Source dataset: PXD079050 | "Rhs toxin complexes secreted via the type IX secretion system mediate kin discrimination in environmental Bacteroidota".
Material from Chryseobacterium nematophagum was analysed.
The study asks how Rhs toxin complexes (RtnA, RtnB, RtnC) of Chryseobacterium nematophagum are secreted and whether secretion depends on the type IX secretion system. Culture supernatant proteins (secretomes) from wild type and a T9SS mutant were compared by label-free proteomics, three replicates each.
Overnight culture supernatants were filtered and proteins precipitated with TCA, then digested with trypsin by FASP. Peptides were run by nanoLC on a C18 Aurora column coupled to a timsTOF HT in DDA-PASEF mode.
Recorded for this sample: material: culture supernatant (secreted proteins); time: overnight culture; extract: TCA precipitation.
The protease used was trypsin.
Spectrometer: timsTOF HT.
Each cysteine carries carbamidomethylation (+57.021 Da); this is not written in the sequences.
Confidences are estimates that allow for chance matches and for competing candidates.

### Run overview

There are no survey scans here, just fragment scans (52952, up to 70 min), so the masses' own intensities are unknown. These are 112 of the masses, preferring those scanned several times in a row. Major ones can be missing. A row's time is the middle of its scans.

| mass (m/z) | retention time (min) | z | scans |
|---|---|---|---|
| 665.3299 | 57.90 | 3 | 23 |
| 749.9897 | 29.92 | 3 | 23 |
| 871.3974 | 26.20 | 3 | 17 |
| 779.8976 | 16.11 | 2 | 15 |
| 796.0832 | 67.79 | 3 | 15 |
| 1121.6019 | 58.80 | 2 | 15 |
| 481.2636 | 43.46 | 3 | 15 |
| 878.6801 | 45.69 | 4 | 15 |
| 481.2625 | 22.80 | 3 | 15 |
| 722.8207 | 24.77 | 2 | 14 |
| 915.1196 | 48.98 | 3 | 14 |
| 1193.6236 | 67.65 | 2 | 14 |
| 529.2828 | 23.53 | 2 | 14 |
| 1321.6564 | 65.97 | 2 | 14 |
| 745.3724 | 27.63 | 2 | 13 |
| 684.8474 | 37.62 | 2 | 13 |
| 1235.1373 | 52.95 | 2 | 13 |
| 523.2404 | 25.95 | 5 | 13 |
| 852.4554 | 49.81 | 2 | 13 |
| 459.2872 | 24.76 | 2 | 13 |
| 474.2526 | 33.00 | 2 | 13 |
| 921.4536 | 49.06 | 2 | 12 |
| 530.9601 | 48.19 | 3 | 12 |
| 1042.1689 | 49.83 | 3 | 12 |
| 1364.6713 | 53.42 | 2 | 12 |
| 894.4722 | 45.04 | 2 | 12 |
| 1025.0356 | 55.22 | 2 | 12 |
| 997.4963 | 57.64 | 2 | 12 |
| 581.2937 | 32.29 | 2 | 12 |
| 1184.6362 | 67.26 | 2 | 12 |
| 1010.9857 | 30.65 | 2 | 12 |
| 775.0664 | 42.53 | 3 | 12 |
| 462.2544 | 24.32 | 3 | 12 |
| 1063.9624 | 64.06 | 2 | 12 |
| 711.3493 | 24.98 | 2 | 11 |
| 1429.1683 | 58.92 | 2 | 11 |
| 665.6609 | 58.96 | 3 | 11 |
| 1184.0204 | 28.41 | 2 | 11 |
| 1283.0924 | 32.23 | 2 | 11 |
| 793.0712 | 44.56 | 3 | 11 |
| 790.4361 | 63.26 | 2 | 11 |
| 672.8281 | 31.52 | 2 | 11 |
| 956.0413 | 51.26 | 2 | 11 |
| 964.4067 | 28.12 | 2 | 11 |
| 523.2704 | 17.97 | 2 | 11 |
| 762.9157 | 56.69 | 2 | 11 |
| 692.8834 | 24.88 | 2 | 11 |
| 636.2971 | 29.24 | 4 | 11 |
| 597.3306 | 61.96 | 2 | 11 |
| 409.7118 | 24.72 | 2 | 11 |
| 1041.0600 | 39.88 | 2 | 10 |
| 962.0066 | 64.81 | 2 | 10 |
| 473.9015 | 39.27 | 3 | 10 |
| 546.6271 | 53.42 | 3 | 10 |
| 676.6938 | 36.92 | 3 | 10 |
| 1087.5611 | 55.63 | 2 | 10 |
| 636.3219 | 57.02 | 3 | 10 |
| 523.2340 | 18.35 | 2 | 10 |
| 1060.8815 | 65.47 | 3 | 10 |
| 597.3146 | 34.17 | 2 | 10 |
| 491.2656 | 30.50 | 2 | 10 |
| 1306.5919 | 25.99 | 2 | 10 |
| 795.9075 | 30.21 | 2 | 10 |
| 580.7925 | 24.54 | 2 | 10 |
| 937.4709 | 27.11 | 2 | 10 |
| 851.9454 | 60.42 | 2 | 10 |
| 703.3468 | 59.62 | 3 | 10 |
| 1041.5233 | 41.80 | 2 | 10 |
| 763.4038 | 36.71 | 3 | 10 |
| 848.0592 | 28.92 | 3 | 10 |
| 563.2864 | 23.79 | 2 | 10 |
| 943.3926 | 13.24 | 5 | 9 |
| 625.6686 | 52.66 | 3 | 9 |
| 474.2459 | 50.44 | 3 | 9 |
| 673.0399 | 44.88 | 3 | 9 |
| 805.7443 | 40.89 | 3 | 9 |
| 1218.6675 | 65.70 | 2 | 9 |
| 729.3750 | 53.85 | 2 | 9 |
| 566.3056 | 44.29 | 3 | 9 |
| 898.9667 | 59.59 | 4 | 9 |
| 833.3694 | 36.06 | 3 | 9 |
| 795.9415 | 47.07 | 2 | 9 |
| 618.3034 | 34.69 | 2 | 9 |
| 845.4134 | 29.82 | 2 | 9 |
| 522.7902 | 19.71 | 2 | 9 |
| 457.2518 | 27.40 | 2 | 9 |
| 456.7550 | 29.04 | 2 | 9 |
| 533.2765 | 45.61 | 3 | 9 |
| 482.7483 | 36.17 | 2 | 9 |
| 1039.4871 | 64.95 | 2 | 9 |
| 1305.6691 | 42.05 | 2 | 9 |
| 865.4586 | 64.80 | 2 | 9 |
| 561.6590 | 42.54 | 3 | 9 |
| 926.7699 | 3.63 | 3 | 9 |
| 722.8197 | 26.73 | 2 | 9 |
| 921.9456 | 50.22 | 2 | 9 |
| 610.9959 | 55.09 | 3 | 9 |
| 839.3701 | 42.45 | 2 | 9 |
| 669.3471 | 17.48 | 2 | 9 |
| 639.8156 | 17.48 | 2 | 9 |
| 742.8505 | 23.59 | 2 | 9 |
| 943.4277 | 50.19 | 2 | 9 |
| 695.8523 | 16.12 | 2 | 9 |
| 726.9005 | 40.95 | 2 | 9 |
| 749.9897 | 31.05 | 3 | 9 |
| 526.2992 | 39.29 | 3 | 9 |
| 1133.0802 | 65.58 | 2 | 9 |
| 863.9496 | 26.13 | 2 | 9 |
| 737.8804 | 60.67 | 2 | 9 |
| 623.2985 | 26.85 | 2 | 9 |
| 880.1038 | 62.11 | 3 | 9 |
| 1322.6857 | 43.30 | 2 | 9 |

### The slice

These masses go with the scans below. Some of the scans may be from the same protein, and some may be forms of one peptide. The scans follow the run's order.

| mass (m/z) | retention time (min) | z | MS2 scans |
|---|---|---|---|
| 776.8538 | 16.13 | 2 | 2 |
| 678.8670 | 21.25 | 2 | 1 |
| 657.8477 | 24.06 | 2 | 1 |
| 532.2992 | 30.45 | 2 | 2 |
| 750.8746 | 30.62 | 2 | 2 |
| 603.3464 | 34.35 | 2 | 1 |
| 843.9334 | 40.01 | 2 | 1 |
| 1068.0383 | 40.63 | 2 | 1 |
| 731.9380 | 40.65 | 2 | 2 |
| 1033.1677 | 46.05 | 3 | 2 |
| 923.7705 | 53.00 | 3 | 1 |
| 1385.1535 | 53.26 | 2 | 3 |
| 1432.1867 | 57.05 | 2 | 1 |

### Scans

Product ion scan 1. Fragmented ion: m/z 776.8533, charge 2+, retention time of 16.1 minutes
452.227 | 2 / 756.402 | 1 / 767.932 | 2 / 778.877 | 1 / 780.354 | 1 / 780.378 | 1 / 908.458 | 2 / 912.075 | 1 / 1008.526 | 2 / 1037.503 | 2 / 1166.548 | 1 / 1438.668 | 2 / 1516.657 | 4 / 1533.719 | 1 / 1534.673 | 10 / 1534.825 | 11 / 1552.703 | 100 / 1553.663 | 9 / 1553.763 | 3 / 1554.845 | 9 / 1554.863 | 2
Peaks accounted for: 452.227 y3 +YNR | 908.458 y7 | 1037.503 y8 +E | 1166.548 y9 +E | 1438.668 y12 +GTN | 1552.703 parent
Rank 1: NGTNEEKQAEYNR
Certainty: 0.90
Close rivals: none in contention
From: DUF922 domain-containing protein (D1632_09950, A0A3M7LCZ0)

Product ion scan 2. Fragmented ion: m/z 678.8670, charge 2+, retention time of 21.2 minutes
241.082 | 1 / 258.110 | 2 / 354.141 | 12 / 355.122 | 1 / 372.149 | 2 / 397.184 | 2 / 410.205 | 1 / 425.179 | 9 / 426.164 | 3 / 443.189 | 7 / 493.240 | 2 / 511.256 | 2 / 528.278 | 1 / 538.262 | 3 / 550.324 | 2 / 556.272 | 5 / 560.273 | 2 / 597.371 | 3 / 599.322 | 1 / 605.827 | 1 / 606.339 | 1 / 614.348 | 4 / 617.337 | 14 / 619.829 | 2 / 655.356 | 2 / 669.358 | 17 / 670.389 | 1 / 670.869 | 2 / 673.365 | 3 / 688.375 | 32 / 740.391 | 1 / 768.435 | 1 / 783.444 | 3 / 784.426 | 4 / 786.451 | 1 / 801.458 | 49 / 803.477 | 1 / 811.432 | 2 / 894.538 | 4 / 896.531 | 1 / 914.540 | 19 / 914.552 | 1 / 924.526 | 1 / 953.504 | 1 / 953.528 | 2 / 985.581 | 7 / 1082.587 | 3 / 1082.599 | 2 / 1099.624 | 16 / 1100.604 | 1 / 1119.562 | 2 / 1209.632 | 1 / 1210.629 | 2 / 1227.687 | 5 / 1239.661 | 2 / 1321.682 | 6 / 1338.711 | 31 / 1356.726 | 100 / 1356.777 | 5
Peaks accounted for: 617.337 y5 | 688.375 y6 +A | 801.458 y7 +L | 914.540 y8 +I | 985.581 y9 +A | 1099.624 y10 +N | 550.324 y10^2 | 1227.687 y11 +Q | 614.348 y11^2 | 258.110 b2 +EQ | 372.149 b3 +N | 443.189 b4 +A | 556.272 b5 +I | 669.358 b6 +L | 740.391 b7 +A | 953.528 b9 +GR | 1210.629 b11 +QE | 599.322 y5-H2O | 783.444 y7-H2O | 784.426 y7-NH3 | 896.531 y8-H2O | 1082.599 y10-NH3 | 605.827 y11-NH3^2 | 241.082 b2-NH3 | 354.141 b3-H2O | 355.122 b3-NH3 | 425.179 b4-H2O | 426.164 b4-NH3 | 538.262 b5-H2O | 528.278 a5 | 1356.726 parent
Rank 1: EQNAILAGRQEK
Certainty: 0.99
Close rivals: none in contention
From: TraR/DksA family transcriptional regulator (D1631_04570, A0A3M7TCP6)

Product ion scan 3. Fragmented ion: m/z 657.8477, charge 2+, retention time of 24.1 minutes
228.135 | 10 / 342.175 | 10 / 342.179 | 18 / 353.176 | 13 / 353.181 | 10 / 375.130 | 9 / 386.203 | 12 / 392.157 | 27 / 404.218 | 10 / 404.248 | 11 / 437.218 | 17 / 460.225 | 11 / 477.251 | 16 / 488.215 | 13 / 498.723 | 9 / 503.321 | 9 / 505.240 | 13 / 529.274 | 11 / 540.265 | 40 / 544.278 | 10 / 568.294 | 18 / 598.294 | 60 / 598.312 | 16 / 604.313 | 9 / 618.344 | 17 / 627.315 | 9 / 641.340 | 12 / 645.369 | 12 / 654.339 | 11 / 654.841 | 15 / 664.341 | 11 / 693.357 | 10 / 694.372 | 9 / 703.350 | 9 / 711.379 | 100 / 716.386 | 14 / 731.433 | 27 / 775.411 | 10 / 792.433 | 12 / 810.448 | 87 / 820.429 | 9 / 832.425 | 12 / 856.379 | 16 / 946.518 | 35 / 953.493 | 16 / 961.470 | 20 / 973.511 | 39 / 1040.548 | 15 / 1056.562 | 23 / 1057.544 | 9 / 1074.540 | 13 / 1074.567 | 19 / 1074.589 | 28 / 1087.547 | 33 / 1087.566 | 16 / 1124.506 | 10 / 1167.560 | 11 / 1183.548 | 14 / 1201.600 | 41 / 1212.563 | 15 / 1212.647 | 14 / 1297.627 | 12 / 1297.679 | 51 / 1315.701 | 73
Peaks accounted for: 404.218 y3 +EQK | 598.294 y5 +GH | 711.379 y6 +L | 810.448 y7 +V | 973.511 y8 +Y | 1087.547 y9 +N | 544.278 y9^2 | 1201.600 y10 +N | 228.135 b2 +IN | 342.179 b3 +N | 505.240 b4 +Y | 604.313 b5 +V | 386.203 y3-H2O | 693.357 y6-H2O | 792.433 y7-H2O | 488.215 b4-NH3 | 392.157 internal NNY | 437.218 internal LGHE
Rank 1: INNYVLGHEQK
Certainty: 0.99
Close rivals: none in contention
From: DUF922 domain-containing protein (D1632_09950, A0A3M7LCZ0)

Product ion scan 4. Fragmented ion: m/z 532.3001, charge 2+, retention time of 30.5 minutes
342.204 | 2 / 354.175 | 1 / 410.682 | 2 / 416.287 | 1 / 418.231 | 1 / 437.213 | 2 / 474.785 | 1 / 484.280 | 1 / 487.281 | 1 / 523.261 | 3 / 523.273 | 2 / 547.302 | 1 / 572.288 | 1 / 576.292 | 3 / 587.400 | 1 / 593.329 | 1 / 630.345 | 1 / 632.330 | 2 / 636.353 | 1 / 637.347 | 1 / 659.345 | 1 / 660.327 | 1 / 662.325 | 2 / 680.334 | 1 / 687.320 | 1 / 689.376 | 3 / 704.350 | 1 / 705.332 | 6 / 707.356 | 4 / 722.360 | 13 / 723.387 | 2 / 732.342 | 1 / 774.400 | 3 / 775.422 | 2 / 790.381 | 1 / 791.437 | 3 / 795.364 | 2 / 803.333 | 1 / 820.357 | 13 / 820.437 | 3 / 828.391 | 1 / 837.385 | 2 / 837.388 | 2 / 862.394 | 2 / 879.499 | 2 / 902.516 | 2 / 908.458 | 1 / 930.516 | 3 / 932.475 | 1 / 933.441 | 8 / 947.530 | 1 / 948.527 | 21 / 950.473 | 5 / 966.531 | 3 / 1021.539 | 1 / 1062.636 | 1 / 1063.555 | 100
Peaks accounted for: -
Rank 1: unknown

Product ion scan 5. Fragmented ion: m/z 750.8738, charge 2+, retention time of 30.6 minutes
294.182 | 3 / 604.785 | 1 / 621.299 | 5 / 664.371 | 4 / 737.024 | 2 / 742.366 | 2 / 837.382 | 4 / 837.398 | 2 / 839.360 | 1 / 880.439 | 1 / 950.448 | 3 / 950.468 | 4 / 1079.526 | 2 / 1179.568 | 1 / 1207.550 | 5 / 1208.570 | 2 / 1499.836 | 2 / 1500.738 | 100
Peaks accounted for: 294.182 y2 +FK | 664.371 y5 +LQE | 880.439 y7 +TD | 621.299 b5 | 837.382 b7 +TD | 950.448 b8 +L | 1207.550 b10 +QE | 1179.568 a10 | 742.366 parent-NH3^2 | 1500.738 parent
Rank 1: VRYSDTDLQEFK
Certainty: 0.90
Close rivals: none in contention
From: TraR/DksA family transcriptional regulator (D1631_04570, A0A3M7TCP6)

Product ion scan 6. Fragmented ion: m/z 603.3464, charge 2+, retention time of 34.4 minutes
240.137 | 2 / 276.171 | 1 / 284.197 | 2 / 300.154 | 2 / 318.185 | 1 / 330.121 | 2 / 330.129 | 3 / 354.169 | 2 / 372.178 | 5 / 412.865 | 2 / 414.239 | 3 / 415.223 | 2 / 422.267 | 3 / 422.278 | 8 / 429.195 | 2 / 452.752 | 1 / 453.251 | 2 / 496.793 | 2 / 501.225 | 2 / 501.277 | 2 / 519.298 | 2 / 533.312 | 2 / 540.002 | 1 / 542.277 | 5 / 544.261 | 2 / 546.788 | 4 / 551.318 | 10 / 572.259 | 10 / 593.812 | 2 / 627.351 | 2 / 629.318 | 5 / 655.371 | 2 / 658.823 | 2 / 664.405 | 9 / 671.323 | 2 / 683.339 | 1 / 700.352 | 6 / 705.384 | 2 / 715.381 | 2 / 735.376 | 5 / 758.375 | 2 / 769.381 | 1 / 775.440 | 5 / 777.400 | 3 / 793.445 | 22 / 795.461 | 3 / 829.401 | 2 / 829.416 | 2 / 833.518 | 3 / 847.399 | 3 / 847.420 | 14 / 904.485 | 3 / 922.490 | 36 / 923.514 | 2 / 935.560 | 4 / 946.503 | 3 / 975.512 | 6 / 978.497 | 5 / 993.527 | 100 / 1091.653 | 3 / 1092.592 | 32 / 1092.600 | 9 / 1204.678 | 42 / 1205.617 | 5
Peaks accounted for: 422.278 y3 +KFK | 551.318 y4 +E | 664.405 y5 +L | 793.445 y6 +E | 922.490 y7 +E | 993.527 y8 +A | 1092.592 y9 +V | 284.197 b3 +IVA | 542.277 b5 +EE | 655.371 b6 +L | 276.171 y2-H2O | 533.312 y4-H2O | 775.440 y6-H2O | 904.485 y7-H2O | 975.512 y8-H2O | 300.154 internal VAE | 330.129 internal AEE | 354.169 internal EEL-H2O | 372.178 internal EEL
Rank 1: IVAEELEKFK
Certainty: 0.99
Close rivals: none in contention
From: DUF922 domain-containing protein (D1632_09950, A0A3M7LCZ0)

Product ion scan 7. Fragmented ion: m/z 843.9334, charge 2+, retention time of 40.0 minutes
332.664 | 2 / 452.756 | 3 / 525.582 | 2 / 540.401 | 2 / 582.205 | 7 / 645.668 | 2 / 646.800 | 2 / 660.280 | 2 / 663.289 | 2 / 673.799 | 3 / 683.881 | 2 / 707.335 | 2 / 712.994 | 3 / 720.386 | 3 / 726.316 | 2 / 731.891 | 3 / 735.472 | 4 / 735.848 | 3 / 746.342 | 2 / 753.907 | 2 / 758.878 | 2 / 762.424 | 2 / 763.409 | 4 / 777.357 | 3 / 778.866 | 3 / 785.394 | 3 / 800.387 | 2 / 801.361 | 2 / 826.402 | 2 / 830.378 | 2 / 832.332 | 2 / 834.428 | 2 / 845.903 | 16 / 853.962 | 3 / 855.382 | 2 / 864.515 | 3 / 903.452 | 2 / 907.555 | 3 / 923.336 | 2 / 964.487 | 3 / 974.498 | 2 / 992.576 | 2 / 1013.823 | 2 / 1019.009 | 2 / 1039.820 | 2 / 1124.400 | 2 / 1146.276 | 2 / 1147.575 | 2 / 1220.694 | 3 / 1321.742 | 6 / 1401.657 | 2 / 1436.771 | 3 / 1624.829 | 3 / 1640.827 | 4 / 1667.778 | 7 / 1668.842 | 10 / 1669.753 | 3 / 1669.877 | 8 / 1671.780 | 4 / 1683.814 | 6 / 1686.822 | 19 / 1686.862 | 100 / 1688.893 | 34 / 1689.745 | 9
Peaks accounted for: 735.472 y6 | 864.515 y7 +E | 992.576 y8 +Q | 1220.694 y10 +DL | 1321.742 y11 +T | 1436.771 y12 +D | 582.205 b5 | 1686.862 parent
Rank 1: YSDTDLQEFKTVIK
Certainty: 0.90
Close rivals: none in contention
From: TraR/DksA family transcriptional regulator (D1631_04570, A0A3M7TCP6)

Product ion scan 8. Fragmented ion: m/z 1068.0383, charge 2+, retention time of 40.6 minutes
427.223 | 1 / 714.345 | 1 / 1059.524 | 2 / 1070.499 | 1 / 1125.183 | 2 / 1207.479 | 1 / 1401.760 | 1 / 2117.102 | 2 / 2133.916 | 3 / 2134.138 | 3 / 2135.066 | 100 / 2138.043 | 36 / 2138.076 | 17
Peaks accounted for: 1401.760 y13 | 1059.524 parent-NH3^2 | 2135.066 parent
Rank 1: AFEEGAETLSKEQ(deam)NAILAGR
Certainty: 0.30
Close rivals: AFEEGAETLSKEQN(deam)AILAGR - 0.20
From: TraR/DksA family transcriptional regulator (D1631_04570, A0A3M7TCP6), if the peptide is right

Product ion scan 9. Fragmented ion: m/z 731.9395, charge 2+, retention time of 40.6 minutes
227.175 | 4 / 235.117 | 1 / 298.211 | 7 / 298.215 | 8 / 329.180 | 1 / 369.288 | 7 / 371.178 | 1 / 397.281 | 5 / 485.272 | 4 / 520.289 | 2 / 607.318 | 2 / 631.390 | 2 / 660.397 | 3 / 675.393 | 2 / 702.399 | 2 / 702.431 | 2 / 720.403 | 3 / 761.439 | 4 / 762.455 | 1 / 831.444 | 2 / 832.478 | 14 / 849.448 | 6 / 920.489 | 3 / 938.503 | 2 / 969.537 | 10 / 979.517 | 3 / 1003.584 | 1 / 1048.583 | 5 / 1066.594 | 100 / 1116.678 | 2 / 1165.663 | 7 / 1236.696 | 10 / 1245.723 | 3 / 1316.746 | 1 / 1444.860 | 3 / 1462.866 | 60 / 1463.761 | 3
Peaks accounted for: 660.397 y6 | 761.439 y7 +T | 832.478 y8 +A | 969.537 y9 +H | 485.272 y9^2 | 1066.594 y10 +P | 1165.663 y11 +V | 1236.696 y12 +A | 675.393 y13^2 +L | 227.175 b2 +LL | 298.211 b3 +A | 397.281 b4 +V | 631.390 b6 +PH | 702.431 b7 +A | 1003.584 b10 +TLS | 1116.678 b11 +I | 1245.723 b12 +E | 1316.746 b13 +A | 329.180 y3-H2O | 1048.583 y10-H2O | 369.288 a4 | 1462.866 parent | 235.117 internal PH | 520.289 internal PHATL | 607.318 internal PHATLS
Rank 1: LLAVPHATLSIEAK
Certainty: 0.99
Close rivals: none in contention
From: TraR/DksA family transcriptional regulator (D1631_04570, A0A3M7TCP6)

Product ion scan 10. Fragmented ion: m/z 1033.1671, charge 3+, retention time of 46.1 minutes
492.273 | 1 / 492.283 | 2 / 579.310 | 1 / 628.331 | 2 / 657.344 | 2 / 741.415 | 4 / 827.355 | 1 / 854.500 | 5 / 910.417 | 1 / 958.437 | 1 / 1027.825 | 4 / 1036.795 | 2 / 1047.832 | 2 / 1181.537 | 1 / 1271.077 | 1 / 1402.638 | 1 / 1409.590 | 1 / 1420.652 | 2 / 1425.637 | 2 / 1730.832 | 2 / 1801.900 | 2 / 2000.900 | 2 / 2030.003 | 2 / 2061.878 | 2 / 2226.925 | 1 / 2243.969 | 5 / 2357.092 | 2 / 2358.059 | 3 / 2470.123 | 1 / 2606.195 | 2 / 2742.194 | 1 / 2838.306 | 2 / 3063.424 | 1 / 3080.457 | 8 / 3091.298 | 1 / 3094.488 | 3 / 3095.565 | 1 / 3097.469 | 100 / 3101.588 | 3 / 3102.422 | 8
Peaks accounted for: 492.283 y4 | 579.310 y5 +S | 910.417 y8 +DDT | 827.355 y15^2 | 2000.900 y18 +SFI | 2243.969 y20 +NE | 2470.123 y22 +LI | 1271.077 y23^2 +A | 628.331 b6 | 741.415 b7 +L | 854.500 b8 +I | 1801.900 b16 | 2030.003 b18 +NN | 2606.195 b24 | 1402.638 b26^2 +PT | 2226.925 y20-NH3 | 657.344 b12-H2O^2 | 3097.469 parent
Rank 1: AEKDLALINESFINDQNNGTDDTSPTFK
Certainty: 0.90
Close rivals: none in contention
From: TraR/DksA family transcriptional regulator (D1631_04570, A0A3M7TCP6)

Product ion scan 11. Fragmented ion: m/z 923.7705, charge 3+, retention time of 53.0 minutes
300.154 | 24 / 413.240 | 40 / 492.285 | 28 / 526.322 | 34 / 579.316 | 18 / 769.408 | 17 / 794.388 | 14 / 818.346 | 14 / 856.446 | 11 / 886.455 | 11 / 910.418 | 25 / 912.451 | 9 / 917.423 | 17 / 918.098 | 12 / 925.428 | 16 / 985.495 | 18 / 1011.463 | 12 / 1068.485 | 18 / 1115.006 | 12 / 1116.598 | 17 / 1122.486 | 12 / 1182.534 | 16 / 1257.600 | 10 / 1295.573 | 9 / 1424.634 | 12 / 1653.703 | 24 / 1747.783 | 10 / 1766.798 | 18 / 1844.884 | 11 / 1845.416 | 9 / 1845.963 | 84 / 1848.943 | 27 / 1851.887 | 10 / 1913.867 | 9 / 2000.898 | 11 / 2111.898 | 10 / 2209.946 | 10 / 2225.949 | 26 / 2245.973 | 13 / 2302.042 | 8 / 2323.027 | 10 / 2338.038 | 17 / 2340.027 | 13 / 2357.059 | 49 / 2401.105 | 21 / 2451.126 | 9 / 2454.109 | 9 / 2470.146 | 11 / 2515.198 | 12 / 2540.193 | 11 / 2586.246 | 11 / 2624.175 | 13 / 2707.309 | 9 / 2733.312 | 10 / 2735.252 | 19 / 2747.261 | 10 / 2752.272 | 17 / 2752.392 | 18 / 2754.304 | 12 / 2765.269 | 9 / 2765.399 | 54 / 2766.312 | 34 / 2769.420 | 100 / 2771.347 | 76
Against scan 10, this peptide measures about 328.19 Da lighter. The peaks in common include scan 10's y4, y5, y8, y18 and y22. Shifted by that mass: scan 10's b8 to 526.322 (b5 here).
Peaks accounted for: 492.285 y4 | 579.316 y5 +S | 910.418 y8 +DDT | 1011.463 y9 +T | 1068.485 y10 +G | 1182.534 y11 +N | 1424.634 y13 +QN | 1653.703 y15 +ND | 1766.798 y16 +I | 1913.867 y17 +F | 2000.898 y18 +S | 1122.486 y20^2 +NE | 2357.059 y21 +I | 2470.146 y22 +L | 300.154 b3 +DLA | 413.240 b4 +L | 526.322 b5 +I | 769.408 b7 +NE | 856.446 b8 +S | 1116.598 b10 +FI | 818.346 y15-H2O^2 | 2111.898 y19-H2O | 2225.949 y20-H2O | 2340.027 y21-NH3 | 985.495 b9-H2O | 918.098 parent-NH3^3
Rank 1: DLALINESFINDQNNGTDDTSPTFK
Certainty: 0.99
Close rivals: none in contention
From: TraR/DksA family transcriptional regulator (D1631_04570, A0A3M7TCP6)

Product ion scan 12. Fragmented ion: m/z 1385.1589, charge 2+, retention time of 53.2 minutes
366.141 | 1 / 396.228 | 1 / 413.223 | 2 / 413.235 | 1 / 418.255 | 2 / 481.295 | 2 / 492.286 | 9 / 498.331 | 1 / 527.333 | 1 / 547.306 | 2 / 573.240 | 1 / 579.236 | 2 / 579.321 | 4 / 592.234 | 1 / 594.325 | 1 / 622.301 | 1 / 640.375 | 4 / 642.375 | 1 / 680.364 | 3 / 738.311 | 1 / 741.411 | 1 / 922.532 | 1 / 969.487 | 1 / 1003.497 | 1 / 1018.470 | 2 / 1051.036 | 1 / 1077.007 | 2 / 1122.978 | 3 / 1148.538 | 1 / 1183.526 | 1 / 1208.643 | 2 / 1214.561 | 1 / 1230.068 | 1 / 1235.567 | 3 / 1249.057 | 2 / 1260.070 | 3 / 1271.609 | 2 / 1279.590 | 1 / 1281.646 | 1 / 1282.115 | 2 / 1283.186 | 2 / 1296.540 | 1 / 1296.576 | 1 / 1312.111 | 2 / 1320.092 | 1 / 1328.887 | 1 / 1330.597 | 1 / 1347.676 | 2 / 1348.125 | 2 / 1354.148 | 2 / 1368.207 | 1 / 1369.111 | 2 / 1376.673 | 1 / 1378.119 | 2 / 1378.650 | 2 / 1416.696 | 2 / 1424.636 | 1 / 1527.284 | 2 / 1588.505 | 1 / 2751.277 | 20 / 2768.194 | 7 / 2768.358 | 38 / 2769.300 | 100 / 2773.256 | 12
Same neutral mass as scan 11, in a different charge state and at about the same time. The peaks in common include scan 11's b4, y4, y5 and y13.
Peaks accounted for: 492.286 y4 | 579.321 y5 +S | 680.364 y6 +T | 1296.576 y12 | 1424.636 y13 +Q | 1235.567 y22^2 | 413.235 b4 | 640.375 b6 +IN | 1003.497 b9 +ESF | 2769.300 parent
Rank 1: DLALINESFINDQNNGTDDTSPTFK
Certainty: 0.90
Close rivals: none in contention
From: TraR/DksA family transcriptional regulator (D1631_04570, A0A3M7TCP6)

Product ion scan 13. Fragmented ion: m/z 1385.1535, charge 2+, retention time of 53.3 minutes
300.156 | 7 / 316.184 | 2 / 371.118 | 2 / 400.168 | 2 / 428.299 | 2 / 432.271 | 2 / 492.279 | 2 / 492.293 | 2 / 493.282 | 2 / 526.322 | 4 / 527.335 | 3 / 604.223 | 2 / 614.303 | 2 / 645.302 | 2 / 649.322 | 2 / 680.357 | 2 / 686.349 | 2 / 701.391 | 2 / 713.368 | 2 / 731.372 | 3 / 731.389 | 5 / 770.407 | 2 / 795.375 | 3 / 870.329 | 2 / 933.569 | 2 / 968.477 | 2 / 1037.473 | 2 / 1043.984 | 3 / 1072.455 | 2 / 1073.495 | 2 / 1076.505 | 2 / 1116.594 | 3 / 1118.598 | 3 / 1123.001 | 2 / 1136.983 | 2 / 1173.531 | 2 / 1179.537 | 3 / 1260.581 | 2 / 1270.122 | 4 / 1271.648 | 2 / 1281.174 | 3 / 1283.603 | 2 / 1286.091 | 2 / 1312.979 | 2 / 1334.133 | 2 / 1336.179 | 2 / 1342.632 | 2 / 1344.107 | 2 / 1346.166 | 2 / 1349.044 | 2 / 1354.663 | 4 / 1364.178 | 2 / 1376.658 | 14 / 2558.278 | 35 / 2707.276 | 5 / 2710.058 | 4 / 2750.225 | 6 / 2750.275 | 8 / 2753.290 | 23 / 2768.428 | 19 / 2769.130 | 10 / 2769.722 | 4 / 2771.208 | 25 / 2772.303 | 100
Same neutral mass as scan 11, in a different charge state and at about the same time. The peaks in common include scan 11's b3, b5, b10 and y4.
Peaks accounted for: 492.279 y4 | 680.357 y6 +TS | 795.375 y7 +D | 300.156 b3 +DLA | 526.322 b5 +LI | 1116.594 b10
Rank 1: DLALINESFINDQNNGTDDTSPTFK
Certainty: 0.90
Close rivals: none in contention
From: TraR/DksA family transcriptional regulator (D1631_04570, A0A3M7TCP6)

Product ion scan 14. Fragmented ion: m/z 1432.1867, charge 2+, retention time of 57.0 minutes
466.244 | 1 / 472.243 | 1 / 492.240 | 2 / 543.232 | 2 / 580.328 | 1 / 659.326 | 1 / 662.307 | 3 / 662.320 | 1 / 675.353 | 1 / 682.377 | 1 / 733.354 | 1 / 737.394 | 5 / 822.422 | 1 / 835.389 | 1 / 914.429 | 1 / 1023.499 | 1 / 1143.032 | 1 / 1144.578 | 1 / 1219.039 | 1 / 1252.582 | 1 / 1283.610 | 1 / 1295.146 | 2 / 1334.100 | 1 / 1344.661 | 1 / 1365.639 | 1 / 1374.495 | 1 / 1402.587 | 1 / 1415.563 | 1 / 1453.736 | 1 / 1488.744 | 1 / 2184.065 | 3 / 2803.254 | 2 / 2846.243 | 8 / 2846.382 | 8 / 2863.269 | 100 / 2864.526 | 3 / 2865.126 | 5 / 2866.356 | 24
Peaks accounted for: 466.244 y4 | 737.394 y7 +GTI | 2184.065 y22 | 492.240 b4 | 662.320 b6-H2O
Rank 1: NYITSTPGGSTYVSDADLGNIGTIFSGR
Certainty: 0.60
Close rivals: none in contention
From: Aminopeptidase N (D1632_13225, A0A3M7L965), if the peptide is right

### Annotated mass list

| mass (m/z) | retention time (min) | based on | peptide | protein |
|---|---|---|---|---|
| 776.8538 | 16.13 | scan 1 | NGTNEEKQAEYNR | DUF922 domain-containing protein (A0A3M7LCZ0) |
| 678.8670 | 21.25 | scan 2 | EQNAILAGRQEK | TraR/DksA family transcriptional regulator (A0A3M7TCP6) |
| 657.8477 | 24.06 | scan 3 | INNYVLGHEQK | DUF922 domain-containing protein (A0A3M7LCZ0) |
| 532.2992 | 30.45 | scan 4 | not assigned | - |
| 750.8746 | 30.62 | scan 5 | VRYSDTDLQEFK | TraR/DksA family transcriptional regulator (A0A3M7TCP6) |
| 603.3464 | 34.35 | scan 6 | IVAEELEKFK | DUF922 domain-containing protein (A0A3M7LCZ0) |
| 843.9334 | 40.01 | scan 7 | YSDTDLQEFKTVIK | TraR/DksA family transcriptional regulator (A0A3M7TCP6) |
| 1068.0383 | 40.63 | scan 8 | AFEEGAETLSKEQ(deam)NAILAGR (only a guess) | TraR/DksA family transcriptional regulator (A0A3M7TCP6), if the peptide is right |
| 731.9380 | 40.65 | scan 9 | LLAVPHATLSIEAK | TraR/DksA family transcriptional regulator (A0A3M7TCP6) |
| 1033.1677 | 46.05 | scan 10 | AEKDLALINESFINDQNNGTDDTSPTFK | TraR/DksA family transcriptional regulator (A0A3M7TCP6) |
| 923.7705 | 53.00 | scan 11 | DLALINESFINDQNNGTDDTSPTFK | TraR/DksA family transcriptional regulator (A0A3M7TCP6) |
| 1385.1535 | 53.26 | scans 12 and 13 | DLALINESFINDQNNGTDDTSPTFK | TraR/DksA family transcriptional regulator (A0A3M7TCP6) |
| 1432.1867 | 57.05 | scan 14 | NYITSTPGGSTYVSDADLGNIGTIFSGR (uncertain) | Aminopeptidase N (A0A3M7L965), if the peptide is right |

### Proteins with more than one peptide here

- Scans 1, 3 and 6: 3 peptides of DUF922 domain-containing protein (D1632_09950, A0A3M7LCZ0). These scans cover residues 87-97 and 151-173 of its 178 residues.
- Scans 2, 5, 7, 9, 10, 11, 12 and 13: 6 peptides of TraR/DksA family transcriptional regulator (D1631_04570, A0A3M7TCP6). These scans cover residues 6-21, 27-54, 66-77 and 109-122 of its 126 residues. Scan 8 may belong here too.